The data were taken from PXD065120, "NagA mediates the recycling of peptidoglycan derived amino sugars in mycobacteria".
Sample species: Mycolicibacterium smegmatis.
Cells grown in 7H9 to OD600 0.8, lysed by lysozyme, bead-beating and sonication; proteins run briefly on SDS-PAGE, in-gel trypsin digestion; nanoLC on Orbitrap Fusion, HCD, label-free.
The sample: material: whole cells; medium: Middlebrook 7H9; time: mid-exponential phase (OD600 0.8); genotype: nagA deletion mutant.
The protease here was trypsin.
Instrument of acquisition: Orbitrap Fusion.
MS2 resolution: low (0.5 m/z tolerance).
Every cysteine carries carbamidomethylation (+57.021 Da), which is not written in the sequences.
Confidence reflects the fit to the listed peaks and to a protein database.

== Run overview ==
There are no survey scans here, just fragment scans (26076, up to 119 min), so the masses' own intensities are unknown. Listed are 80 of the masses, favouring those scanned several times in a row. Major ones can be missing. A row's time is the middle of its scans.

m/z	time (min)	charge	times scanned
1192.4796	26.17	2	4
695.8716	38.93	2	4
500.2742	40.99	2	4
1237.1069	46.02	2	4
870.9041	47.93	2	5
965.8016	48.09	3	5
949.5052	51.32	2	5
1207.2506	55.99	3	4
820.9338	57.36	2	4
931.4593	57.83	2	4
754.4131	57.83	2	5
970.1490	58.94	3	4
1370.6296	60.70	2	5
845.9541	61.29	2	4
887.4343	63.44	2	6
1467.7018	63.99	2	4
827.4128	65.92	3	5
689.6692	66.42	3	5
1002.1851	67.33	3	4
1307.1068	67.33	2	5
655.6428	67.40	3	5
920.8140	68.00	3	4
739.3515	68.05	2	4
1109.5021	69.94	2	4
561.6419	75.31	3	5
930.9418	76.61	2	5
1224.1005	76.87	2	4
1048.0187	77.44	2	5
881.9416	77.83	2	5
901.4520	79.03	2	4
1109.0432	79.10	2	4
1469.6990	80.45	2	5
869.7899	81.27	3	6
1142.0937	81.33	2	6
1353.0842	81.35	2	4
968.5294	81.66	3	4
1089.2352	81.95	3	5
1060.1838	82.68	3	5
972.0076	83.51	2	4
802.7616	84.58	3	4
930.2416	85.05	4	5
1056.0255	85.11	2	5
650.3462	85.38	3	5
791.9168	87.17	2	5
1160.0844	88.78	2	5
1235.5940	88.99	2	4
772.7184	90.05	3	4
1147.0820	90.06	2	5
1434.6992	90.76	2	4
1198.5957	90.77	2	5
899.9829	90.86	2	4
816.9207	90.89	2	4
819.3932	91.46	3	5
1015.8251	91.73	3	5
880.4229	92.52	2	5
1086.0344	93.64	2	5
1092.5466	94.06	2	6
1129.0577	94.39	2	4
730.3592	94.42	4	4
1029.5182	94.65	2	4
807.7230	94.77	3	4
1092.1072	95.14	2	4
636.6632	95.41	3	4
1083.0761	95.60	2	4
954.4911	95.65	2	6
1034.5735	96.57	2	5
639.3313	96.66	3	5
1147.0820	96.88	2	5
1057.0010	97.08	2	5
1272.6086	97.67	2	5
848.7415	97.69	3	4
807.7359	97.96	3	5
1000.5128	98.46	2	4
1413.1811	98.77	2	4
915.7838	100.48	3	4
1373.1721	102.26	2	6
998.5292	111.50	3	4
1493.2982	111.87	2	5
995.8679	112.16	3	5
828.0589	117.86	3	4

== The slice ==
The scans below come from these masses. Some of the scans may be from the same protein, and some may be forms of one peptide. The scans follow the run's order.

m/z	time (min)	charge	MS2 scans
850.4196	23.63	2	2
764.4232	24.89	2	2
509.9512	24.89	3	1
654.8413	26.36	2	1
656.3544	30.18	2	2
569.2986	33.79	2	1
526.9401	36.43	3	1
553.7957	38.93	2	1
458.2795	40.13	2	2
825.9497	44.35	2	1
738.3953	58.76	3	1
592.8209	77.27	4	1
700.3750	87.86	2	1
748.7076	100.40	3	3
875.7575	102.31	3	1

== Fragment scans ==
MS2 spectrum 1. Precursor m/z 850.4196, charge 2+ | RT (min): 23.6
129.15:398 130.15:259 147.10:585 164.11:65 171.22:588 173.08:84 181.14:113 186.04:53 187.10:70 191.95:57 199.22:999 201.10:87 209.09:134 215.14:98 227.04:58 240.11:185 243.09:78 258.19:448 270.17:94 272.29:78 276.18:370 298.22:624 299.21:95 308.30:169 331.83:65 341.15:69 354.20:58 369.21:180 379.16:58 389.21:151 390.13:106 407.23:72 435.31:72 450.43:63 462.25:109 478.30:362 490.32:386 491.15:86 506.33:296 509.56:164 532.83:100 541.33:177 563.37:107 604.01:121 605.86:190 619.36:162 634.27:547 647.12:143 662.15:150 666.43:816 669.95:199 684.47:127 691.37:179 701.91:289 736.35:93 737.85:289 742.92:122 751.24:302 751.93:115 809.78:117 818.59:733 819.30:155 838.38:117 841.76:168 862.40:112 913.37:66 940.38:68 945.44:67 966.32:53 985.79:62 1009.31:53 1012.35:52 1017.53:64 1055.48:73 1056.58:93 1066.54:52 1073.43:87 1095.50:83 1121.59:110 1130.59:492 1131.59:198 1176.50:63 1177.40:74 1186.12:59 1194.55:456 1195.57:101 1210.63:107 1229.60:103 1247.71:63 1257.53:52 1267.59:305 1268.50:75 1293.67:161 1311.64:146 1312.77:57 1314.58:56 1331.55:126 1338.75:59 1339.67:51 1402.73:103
Hits:
#1 VVVAHGQM[Oxidation]NEETLEK [very high]
From: Transcription-repair-coupling factor (mfd, A0R3C5)
Assignments:
129.15 y(1)-H2O
147.10 y(1)
171.22 a(2)
181.14 b(2)-H2O
199.22 b(2)
258.19 y(2)-H2O
270.17 a(3)
276.18 y(2)
298.22 b(3)
369.21 b(4)
389.21 y(3)
478.30 a(5)
490.32 y(4)
491.15 y(4) iso1
506.33 b(5)
541.33 b(10)++
563.37 b(6)
605.86 b(11)++
619.36 y(5)
666.43 y(11)++
691.37 b(7)
701.91 y(12)++
751.24 y(13)++
838.38 b(8)
862.40 y(7)
1176.50 y(10)-H2O
1194.55 y(10)
1195.57 y(10) iso1
1210.63 b(11)
1293.67 b(12)-H2O
1311.64 b(12)
1312.77 b(12) iso1
1314.58 y(11)-NH3
1331.55 y(11)
1402.73 y(12)

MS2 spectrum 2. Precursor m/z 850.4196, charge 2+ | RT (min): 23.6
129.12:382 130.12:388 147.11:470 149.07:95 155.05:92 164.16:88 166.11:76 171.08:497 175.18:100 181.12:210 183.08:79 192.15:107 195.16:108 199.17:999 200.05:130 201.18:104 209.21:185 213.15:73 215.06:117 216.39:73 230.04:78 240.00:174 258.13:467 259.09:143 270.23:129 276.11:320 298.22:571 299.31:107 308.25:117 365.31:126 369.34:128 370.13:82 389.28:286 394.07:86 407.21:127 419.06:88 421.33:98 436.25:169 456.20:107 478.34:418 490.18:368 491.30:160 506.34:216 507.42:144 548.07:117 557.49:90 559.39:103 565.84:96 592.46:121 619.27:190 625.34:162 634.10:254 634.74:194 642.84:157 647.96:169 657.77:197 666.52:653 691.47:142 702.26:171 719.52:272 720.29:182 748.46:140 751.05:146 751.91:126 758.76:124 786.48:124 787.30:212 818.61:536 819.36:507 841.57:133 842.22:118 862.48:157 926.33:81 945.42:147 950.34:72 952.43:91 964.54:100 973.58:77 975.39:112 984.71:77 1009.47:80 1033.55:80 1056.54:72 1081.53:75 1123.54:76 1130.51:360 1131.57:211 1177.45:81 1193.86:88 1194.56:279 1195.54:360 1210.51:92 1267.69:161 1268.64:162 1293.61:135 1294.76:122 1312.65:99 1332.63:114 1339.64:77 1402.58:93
The same precursor as scan 1 and at about the same time. Recurring here: that scan's y(2), y(3), y(4), y(5), y(7), y(10), y(11)++ and y(12).
Hits:
#1 VVVAHGQM[Oxidation]NEETLEK [very high]
From: Transcription-repair-coupling factor (mfd, A0R3C5)
Assignments:
129.12 y(1)-H2O
130.12 y(1)-NH3
147.11 y(1)
171.08 a(2)
181.12 b(2)-H2O
199.17 b(2)
258.13 y(2)-H2O
270.23 a(3)
276.11 y(2)
298.22 b(3)
369.34 b(4)
389.28 y(3)
478.34 a(5)
490.18 y(4)
491.30 y(4) iso1
506.34 b(5)
619.27 y(5)
666.52 y(11)++
691.47 b(7)
748.46 y(6)
841.57 prec-H2O++
862.48 y(7)
952.43 b(9)
1009.47 y(8)
1081.53 b(10)
1194.56 y(10)
1210.51 b(11)
1293.61 b(12)-H2O
1294.76 b(12)-H2O iso1
1402.58 y(12)

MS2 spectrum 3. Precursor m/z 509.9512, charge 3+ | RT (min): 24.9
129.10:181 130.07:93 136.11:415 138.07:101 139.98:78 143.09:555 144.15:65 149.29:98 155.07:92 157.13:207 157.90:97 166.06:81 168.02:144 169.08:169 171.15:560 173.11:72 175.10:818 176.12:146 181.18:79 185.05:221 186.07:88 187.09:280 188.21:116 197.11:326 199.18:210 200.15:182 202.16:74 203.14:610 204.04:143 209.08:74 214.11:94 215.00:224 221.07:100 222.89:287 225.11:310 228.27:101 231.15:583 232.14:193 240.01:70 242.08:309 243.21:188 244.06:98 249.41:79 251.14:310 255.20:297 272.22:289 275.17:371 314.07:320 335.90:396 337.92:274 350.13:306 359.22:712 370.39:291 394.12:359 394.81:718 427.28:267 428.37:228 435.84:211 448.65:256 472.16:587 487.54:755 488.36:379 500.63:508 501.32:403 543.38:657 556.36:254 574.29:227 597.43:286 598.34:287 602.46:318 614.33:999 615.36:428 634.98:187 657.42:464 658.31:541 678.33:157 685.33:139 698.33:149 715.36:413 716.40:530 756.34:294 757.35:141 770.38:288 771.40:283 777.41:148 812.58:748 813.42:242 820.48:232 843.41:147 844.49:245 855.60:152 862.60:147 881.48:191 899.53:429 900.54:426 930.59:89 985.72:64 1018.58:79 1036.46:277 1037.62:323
Hits:
#1 AAVLHHSPTAAISPR [very high]
From: Amidohydrolase 3 (MSMEI_3771, I7GCB4)
Assignments:
143.09 b(2)
157.13 y(1)-H2O
175.10 y(1)
214.11 a(3)
242.08 b(3)
255.20 y(2)-NH3
272.22 y(2)
359.22 y(3)
472.16 y(4)
543.38 y(5)
614.33 y(6)
615.36 y(6) iso1
715.36 y(7)
716.40 b(7)
812.58 y(8)
899.53 y(9)
985.72 b(10)
1018.58 y(10)-H2O

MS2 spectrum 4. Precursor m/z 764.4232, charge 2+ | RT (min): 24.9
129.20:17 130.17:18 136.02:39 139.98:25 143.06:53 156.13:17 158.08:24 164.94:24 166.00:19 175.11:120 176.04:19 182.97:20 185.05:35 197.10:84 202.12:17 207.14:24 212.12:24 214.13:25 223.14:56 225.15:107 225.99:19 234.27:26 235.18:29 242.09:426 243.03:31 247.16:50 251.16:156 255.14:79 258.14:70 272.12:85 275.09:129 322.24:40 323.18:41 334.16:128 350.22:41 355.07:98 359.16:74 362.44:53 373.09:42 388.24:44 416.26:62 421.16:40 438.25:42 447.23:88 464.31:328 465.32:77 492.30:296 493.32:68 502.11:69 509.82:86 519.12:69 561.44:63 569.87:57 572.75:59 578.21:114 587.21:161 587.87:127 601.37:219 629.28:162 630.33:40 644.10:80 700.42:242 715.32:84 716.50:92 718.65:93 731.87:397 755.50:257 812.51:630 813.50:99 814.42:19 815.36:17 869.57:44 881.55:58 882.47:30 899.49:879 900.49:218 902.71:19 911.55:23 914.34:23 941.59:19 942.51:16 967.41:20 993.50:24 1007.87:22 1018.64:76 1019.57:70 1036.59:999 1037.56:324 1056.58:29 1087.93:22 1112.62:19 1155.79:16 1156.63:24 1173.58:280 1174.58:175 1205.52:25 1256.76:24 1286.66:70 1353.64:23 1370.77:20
The same neutral mass as scan 3, at another charge and at about the same time. Recurring here: that scan's b(3), b(7), y(1), y(2), y(3), y(7), y(8) and y(9).
Hits:
#1 AAVLHHSPTAAISPR [very high]
From: Amidohydrolase 3 (MSMEI_3771, I7GCB4)
Assignments:
143.06 b(2)
158.08 y(1)-NH3
175.11 y(1)
214.13 a(3)
225.15 b(3)-NH3
242.09 b(3)
255.14 y(2)-NH3
272.12 y(2)
355.07 b(4)
359.16 y(3)
464.31 a(5)
492.30 b(5)
493.32 b(5) iso1
509.82 y(10)-H2O++
587.21 y(11)++
601.37 a(6)
629.28 b(6)
630.33 b(6) iso1
715.32 y(7)
716.50 b(7)
755.50 prec-H2O++
812.51 y(8)
881.55 y(9)-H2O
899.49 y(9)
900.49 y(9) iso1
914.34 b(9)
967.41 b(10)-H2O
1018.64 y(10)-H2O
1036.59 y(10)
1037.56 y(10) iso1
1056.58 b(11)
1156.63 y(11)-NH3
1173.58 y(11)
1174.58 y(11) iso1
1256.76 b(13)
1286.66 y(12)
1353.64 b(14)

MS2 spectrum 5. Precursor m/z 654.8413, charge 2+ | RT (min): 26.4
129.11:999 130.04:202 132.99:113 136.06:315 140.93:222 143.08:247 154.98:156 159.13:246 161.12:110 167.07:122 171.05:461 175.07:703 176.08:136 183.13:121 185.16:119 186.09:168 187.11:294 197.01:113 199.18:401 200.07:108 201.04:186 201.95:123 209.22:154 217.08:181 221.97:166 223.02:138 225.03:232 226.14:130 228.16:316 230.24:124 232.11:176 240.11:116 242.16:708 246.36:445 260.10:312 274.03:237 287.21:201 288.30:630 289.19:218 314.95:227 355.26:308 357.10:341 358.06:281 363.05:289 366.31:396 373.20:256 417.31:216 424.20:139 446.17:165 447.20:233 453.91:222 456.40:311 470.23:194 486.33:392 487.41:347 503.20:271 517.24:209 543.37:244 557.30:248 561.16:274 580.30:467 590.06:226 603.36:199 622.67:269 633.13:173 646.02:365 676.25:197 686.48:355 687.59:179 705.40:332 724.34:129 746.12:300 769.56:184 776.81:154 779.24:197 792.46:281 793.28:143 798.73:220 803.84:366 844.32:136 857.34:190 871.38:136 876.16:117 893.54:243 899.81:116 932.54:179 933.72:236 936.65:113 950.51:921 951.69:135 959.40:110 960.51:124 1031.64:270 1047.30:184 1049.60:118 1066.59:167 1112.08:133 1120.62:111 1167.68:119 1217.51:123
Hits:
#1 TSAVGTSGTAITSR [very high]
From: Probable cytochrome c oxidase subunit 3 (MSMEG_4260, A0R049)
Assignments:
161.12 a(2)
171.05 b(2)-H2O
175.07 y(1)
232.11 a(3)
242.16 b(3)-H2O
260.10 b(3)
363.05 y(3)
447.20 y(9)++
517.24 b(6)
646.02 prec-H2O++
705.40 y(7)
792.46 y(8)
793.28 y(8) iso1
893.54 y(9)
950.51 y(10)
951.69 y(10) iso1
1049.60 y(11)
1120.62 y(12)

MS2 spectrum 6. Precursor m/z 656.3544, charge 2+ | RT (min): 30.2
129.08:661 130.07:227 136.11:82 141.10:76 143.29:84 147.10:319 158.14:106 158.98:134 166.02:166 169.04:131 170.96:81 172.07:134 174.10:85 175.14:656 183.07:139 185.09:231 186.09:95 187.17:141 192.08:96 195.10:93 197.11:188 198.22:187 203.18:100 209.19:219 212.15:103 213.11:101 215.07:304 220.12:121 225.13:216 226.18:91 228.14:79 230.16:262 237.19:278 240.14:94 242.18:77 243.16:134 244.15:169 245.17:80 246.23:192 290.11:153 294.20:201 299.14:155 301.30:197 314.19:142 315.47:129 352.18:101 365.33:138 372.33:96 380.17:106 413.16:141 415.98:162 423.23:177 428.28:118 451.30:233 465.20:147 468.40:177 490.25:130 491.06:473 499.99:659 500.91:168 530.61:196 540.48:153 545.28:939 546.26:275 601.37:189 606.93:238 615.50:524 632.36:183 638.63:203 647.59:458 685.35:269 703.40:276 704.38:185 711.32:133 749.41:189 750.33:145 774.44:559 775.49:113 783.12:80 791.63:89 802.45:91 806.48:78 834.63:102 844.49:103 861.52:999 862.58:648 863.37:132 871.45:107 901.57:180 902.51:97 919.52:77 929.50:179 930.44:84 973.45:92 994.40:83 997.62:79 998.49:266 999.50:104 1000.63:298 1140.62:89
Hits:
#1 VDVHSAAATTALR [very high]
From: Amidohydrolase 3 (MSMEI_3771, I7GCB4)
Assignments:
175.14 y(1)
187.17 a(2)
197.11 b(2)-H2O
215.07 b(2)
314.19 b(3)
352.18 y(7)++
423.23 a(4)
451.30 b(4)
499.99 y(10)++
606.93 y(12)++
632.36 y(6)
647.59 prec-H2O++
685.35 y(7)-H2O
703.40 y(7)
774.44 y(8)
775.49 y(8) iso1
844.49 y(9)-NH3
861.52 y(9)
862.58 y(9) iso1
998.49 y(10)
999.50 y(10) iso1

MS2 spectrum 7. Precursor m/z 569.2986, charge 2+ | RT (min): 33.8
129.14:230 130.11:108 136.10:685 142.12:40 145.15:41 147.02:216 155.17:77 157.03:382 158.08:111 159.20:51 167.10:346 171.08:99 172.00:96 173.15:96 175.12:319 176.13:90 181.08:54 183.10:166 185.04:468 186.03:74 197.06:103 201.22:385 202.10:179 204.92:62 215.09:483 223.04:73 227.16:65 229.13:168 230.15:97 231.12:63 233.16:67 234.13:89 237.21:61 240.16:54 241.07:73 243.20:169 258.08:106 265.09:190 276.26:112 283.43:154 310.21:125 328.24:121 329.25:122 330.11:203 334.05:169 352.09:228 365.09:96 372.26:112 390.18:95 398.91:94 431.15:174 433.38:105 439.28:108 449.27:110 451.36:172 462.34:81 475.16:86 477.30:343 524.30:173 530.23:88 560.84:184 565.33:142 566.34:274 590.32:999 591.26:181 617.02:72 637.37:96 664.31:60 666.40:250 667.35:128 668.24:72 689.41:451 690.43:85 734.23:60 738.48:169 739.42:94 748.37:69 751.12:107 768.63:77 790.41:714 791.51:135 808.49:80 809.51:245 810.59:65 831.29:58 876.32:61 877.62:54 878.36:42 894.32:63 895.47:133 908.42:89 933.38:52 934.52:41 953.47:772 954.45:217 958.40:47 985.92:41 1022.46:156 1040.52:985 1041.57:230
Hits:
#1 PSYTVLSSQR [high]
From: dTDP-4-dehydrorhamnose reductase (rmlD, A0QTF8)
Assignments:
136.10 Imm-Y
157.03 a(2)
167.10 b(2)-H2O
175.12 y(1)
185.04 b(2)
330.11 b(3)-H2O
390.18 y(3)
431.15 b(4)-H2O
449.27 b(4)
477.30 y(4)
530.23 b(5)-H2O
590.32 y(5)
591.26 y(5) iso1
689.41 y(6)
690.43 y(6) iso1
748.37 b(7)
790.41 y(7)
791.51 y(7) iso1
953.47 y(8)
954.45 y(8) iso1
1040.52 y(9)
1041.57 y(9) iso1

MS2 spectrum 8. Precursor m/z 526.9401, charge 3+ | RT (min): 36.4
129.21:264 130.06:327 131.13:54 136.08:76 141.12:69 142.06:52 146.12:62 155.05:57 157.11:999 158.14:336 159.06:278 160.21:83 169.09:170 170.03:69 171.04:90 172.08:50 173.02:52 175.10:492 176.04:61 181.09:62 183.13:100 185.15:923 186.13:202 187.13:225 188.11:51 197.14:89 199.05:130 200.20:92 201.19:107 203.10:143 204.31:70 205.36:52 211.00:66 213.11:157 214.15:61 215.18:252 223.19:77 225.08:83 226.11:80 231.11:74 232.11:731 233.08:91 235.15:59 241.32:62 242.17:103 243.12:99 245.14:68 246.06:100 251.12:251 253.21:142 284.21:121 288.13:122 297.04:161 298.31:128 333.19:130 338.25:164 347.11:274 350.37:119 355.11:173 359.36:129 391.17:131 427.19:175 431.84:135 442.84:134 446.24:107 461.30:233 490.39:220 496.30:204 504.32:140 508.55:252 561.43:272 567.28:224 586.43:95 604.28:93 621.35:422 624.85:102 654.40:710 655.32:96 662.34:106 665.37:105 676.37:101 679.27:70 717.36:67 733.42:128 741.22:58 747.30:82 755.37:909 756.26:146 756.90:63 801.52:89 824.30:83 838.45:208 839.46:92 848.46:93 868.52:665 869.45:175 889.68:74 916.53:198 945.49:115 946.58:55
Hits:
#1 IHSPAQPDATAMAIR [very high]
From: Amidohydrolase 3 (MSMEI_3771, I7GCB4)
Assignments:
157.11 y(1)-H2O
175.10 y(1)
223.19 a(2)
251.12 b(2)
288.13 y(2)
338.25 b(3)
359.36 y(3)
490.39 y(4)
561.43 y(5)
621.35 y(12)++
662.34 y(6)
733.42 y(7) or y(14)++
848.46 y(8)
945.49 y(9)
946.58 y(9) iso1

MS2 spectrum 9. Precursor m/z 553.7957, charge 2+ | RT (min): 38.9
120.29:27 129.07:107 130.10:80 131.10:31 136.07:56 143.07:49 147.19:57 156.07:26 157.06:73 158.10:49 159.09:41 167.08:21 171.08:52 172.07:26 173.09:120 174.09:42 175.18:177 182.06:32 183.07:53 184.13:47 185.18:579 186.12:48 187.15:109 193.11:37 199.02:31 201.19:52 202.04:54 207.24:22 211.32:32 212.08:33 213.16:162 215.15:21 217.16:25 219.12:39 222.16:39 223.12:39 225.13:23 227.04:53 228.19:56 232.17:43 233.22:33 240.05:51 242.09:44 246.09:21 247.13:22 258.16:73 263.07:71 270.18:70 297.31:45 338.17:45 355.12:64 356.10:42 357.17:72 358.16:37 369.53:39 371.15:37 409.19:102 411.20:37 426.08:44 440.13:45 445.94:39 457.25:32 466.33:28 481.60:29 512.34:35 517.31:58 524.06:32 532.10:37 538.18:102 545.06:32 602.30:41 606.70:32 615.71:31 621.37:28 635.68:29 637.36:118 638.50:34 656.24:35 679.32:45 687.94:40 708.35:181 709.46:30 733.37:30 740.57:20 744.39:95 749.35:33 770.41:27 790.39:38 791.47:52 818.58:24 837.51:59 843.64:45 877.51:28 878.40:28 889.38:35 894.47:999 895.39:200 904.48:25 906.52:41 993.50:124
Hits:
#1 LVGEAVEAYR [very high]
From: Transcription-repair-coupling factor (mfd, A0R3C5)
Assignments:
136.07 Imm-Y
157.06 y(1)-H2O
175.18 y(1)
185.18 a(2)
213.16 b(2)
270.18 b(3)
338.17 y(2)
409.19 y(3)
538.18 y(4)
637.36 y(5)
638.50 y(5) iso1
708.35 y(6)
709.46 y(6) iso1
894.47 y(8)
895.39 y(8) iso1
993.50 y(9)

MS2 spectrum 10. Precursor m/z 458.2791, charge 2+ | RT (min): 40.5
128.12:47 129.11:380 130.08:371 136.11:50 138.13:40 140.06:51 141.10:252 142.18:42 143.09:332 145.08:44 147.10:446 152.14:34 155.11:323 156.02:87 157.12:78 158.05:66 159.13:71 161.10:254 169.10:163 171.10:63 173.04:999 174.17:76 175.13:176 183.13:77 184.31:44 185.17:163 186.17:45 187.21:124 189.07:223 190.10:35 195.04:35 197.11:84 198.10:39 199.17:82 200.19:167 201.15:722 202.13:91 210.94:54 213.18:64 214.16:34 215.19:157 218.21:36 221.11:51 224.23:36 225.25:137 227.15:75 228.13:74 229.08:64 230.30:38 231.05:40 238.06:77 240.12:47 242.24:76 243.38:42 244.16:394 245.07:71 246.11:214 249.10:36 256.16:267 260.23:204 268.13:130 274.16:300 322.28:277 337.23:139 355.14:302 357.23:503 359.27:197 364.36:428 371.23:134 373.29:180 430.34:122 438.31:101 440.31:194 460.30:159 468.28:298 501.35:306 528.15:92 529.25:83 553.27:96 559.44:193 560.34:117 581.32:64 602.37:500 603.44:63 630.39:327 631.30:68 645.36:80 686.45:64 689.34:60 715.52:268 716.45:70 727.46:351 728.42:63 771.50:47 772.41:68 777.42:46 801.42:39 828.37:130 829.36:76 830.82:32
Hits:
#1 AELAASLIK [very high]
From: Uncharacterized protein (MSMEI_2209, I7G7P2)
Assignments:
129.11 y(1)-H2O
147.10 y(1)
173.04 a(2)
183.13 b(2)-H2O
201.15 b(2)
242.24 y(2)-H2O
260.23 y(2)
373.29 y(3)
438.31 b(5)-H2O
460.30 y(4)
602.37 y(6)
603.44 y(6) iso1
715.52 y(7)
716.45 y(7) iso1

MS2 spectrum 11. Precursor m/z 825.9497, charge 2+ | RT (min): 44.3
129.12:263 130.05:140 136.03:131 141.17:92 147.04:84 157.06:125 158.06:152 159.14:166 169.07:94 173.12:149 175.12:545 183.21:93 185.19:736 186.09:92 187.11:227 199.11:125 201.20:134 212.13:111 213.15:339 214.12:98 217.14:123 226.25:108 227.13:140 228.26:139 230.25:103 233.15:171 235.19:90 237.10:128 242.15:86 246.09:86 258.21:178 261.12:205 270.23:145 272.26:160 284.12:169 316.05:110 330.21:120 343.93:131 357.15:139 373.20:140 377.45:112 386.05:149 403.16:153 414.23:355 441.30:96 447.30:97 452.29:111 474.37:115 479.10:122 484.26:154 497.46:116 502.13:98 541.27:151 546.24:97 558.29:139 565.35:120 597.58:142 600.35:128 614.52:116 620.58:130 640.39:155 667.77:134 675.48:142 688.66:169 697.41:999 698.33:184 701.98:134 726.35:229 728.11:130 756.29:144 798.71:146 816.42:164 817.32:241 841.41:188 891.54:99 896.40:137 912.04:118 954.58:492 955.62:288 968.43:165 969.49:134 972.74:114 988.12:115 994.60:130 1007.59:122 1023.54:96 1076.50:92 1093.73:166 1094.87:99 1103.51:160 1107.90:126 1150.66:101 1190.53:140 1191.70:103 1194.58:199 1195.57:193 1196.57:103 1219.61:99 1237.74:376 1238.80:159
Hits:
#1 AADRPADLALVGPASAR [very high]
From: Transcription-repair-coupling factor (mfd, A0R3C5)
Assignments:
175.12 y(1)
246.09 y(2)
258.21 b(3)
414.23 b(4)
484.26 y(5)-NH3
541.27 y(6)-NH3
558.29 y(6)
565.35 b(6)-NH3
640.39 y(7)-NH3
697.41 b(7) or y(14)++
954.58 y(10)
955.62 y(10) iso1
994.60 b(10)
1150.66 b(12)
1237.74 y(13)
1238.80 y(13) iso1

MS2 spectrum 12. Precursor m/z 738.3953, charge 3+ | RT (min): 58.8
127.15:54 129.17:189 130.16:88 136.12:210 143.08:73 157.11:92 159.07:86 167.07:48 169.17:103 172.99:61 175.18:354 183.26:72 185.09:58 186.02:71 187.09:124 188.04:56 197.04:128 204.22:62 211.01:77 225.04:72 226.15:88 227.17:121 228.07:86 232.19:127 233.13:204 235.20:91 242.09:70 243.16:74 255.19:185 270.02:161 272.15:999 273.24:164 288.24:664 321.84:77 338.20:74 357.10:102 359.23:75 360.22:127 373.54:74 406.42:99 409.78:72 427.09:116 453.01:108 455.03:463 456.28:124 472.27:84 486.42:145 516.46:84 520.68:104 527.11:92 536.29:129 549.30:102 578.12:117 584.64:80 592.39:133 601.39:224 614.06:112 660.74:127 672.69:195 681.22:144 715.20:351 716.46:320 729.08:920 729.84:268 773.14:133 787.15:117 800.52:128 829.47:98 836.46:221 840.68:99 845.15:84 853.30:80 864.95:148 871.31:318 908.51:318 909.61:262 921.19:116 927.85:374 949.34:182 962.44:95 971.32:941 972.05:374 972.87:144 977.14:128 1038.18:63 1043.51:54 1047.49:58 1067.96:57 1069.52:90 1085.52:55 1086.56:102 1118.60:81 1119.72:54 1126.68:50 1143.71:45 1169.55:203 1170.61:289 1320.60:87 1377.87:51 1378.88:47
Hits:
#1 YPVLTYVGPHDDKQVAAALR [very high]
From: Transcription-repair-coupling factor (mfd, A0R3C5)
Assignments:
136.12 Imm-Y
157.11 y(1)-H2O
175.18 y(1)
233.13 a(2)
243.16 b(2)-H2O
288.24 y(2)
359.23 y(3)
360.22 b(3)
486.42 y(9)++
660.74 y(12)++
836.46 b(7)
871.31 y(16)++
927.85 y(17)++ or b(17)++
977.14 y(18)++
1086.56 y(10)
1320.60 y(12)
1377.87 y(13)
1378.88 y(13) iso1

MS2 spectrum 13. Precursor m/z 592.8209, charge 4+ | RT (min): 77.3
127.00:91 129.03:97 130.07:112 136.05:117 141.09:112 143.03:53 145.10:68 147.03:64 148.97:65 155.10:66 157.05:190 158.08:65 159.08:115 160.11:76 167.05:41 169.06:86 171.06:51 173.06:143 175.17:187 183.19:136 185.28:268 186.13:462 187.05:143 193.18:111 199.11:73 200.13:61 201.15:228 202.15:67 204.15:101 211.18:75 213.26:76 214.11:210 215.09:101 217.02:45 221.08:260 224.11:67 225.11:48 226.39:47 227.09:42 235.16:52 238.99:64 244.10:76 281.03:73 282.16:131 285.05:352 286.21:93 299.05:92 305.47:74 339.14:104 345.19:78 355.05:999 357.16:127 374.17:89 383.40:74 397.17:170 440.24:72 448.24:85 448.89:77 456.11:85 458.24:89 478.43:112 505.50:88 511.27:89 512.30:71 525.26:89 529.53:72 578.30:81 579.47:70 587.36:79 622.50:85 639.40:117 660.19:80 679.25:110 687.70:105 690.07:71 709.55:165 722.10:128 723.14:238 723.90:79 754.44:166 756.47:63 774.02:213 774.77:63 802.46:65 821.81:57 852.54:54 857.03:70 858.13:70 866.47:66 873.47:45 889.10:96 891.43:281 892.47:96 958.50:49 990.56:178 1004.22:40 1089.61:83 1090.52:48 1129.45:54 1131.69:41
Hits:
#1 NVVDPLALTAGDLVVHDQHGIGK [very high]
From: Transcription-repair-coupling factor (mfd, A0R3C5)
Assignments:
186.13 a(2) or y(2)-H2O
204.15 y(2)
214.11 b(2)
285.05 a(3)
355.05 b(7)++
374.17 y(4)
511.27 y(5)
525.26 b(5)
639.40 y(6)
690.07 b(14)++
709.55 b(7)
754.44 y(7)
774.02 y(15)++
873.47 y(8)-H2O
891.43 y(8)
892.47 y(8) iso1
990.56 y(9)
1089.61 y(10)
1090.52 y(10) iso1

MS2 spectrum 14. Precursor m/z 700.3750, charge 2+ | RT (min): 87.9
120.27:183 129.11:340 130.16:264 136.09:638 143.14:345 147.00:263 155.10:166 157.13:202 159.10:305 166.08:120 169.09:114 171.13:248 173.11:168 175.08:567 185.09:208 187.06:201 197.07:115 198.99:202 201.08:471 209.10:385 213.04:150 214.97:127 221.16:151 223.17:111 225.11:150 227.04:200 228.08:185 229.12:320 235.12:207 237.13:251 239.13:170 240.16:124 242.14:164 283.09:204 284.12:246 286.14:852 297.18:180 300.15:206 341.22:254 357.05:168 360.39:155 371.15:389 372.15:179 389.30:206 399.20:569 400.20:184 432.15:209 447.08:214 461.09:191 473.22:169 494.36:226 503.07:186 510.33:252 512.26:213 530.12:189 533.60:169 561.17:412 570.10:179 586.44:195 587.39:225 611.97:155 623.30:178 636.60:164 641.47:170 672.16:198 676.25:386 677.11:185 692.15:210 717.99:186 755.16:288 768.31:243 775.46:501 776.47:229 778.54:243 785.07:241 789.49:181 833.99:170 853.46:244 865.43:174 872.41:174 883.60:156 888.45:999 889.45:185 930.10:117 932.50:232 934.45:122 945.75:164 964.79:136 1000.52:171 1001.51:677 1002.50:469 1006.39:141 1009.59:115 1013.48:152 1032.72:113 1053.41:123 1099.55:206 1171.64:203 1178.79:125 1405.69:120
Hits:
#1 DLGLIIVDEEQR [very high]
From: Transcription-repair-coupling factor (mfd, A0R3C5)
Assignments:
157.13 y(1)-H2O
175.08 y(1)
201.08 a(2)
229.12 b(2)
286.14 b(3)
399.20 b(4)
400.20 b(4) iso1
432.15 y(3)
494.36 b(5)-H2O
512.26 b(5)
561.17 y(4)
586.44 y(10)++
676.25 y(5)
677.11 y(5) iso1
775.46 y(6)
776.47 y(6) iso1
888.45 y(7)
889.45 y(7) iso1
1001.51 y(8)
1002.50 y(8) iso1
1171.64 y(10)

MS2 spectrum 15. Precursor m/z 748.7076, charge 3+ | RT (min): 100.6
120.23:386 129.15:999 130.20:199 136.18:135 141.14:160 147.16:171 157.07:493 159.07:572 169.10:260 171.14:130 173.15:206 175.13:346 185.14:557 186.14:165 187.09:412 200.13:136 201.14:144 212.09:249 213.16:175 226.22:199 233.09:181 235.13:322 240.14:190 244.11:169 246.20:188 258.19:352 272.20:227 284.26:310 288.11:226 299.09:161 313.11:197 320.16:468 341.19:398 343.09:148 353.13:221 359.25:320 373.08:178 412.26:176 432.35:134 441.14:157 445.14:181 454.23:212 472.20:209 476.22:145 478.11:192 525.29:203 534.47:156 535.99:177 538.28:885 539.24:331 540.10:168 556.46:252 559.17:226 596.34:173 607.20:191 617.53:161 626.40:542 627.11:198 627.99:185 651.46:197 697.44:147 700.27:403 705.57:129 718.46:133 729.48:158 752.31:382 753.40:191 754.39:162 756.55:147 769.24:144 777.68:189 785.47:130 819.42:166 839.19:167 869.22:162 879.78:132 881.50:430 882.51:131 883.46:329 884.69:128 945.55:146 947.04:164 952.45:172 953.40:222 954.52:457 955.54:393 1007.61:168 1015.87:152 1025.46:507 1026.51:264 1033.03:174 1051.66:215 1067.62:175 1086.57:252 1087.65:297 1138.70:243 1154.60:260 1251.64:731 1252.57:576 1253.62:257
Hits:
#1 GVFGDSVALFPSWETLPHER [very high]
From: Transcription-repair-coupling factor (mfd, A0R3C5)
Assignments:
120.23 Imm-F
129.15 a(2)
157.07 b(2)
159.07 Imm-W
175.13 y(1)
441.14 y(3)
476.22 b(5)
534.47 y(8)++
538.28 y(4)
539.24 y(4) iso1
626.40 y(10)++
651.46 y(5)
700.27 y(11)++
752.31 y(6)
753.40 y(6) iso1
756.55 y(12)++
881.50 y(7)
882.51 y(7) iso1
1067.62 y(8)
1154.60 y(9)
1251.64 y(10)
1252.57 y(10) iso1

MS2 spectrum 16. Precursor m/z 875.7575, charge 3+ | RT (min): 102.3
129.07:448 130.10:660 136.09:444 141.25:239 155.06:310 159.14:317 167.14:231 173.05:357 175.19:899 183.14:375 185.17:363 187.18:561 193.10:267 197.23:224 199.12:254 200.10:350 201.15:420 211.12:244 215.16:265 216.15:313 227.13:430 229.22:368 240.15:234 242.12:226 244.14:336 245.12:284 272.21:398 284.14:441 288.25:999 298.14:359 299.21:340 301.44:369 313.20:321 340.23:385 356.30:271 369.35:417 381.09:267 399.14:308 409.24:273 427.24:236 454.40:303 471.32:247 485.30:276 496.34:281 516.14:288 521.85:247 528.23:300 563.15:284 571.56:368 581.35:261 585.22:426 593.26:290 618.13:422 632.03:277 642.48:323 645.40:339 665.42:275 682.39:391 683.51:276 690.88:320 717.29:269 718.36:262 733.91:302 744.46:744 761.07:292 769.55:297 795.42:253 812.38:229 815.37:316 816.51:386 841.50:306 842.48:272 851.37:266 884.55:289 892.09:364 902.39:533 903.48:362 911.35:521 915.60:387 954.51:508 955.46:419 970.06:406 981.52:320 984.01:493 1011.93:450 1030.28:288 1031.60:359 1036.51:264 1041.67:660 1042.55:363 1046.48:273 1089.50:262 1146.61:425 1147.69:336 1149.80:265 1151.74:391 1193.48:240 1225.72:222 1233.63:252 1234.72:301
Hits:
#1 EGGHPWWTLSQLSDESAVELDIR [very high]
From: Transcription-repair-coupling factor (mfd, A0R3C5)
Assignments:
159.14 Imm-W
175.19 y(1)
187.18 b(2)
216.15 a(3)
244.14 b(3)
288.25 y(2)
381.09 b(4)
645.40 y(5)
744.46 y(6)
815.37 y(7)
884.55 y(8)-H2O
902.39 y(8)
903.48 y(8) iso1
981.52 y(17)++
1031.60 y(9)
1036.51 a(9)
1046.48 b(9)-H2O or b(19)-H2O++
1146.61 y(10)
1147.69 y(10) iso1
1233.63 y(11)

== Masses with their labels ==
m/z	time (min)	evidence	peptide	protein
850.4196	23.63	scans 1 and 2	VVVAHGQM[Oxidation]NEETLEK	mfd
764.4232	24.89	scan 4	AAVLHHSPTAAISPR	Amidohydrolase 3 (I7GCB4)
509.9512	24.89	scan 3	AAVLHHSPTAAISPR	Amidohydrolase 3 (I7GCB4)
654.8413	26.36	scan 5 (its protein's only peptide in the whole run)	TSAVGTSGTAITSR	Probable cytochrome c oxidase subunit 3 (A0R049) (rests on one peptide)
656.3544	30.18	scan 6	VDVHSAAATTALR	Amidohydrolase 3 (I7GCB4)
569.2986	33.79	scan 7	PSYTVLSSQR	rmlD
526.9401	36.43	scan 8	IHSPAQPDATAMAIR	Amidohydrolase 3 (I7GCB4)
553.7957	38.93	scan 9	LVGEAVEAYR	mfd
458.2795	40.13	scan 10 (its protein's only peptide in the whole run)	AELAASLIK	Uncharacterized protein (I7G7P2) (rests on one peptide)
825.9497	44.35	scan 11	AADRPADLALVGPASAR	mfd
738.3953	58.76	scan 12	YPVLTYVGPHDDKQVAAALR	mfd
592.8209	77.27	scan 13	NVVDPLALTAGDLVVHDQHGIGK	mfd
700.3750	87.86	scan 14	DLGLIIVDEEQR	mfd
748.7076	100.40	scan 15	GVFGDSVALFPSWETLPHER	mfd
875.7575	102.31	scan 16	EGGHPWWTLSQLSDESAVELDIR	mfd

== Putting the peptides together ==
- Scans 1, 2, 9, 11, 12, 13, 14, 15 and 16: 8 peptides of Transcription-repair-coupling factor (mfd, A0R3C5). These scans cover residues 33-49, 81-100, 374-396, 508-530, 764-775, 826-845, 880-894 and 1020-1029 of its 1215 residues.
- Scans 3, 4, 6 and 8: 3 peptides of Amidohydrolase 3 (MSMEI_3771, I7GCB4). These scans cover residues 10-24, 137-149 and 429-443 of its 530 residues.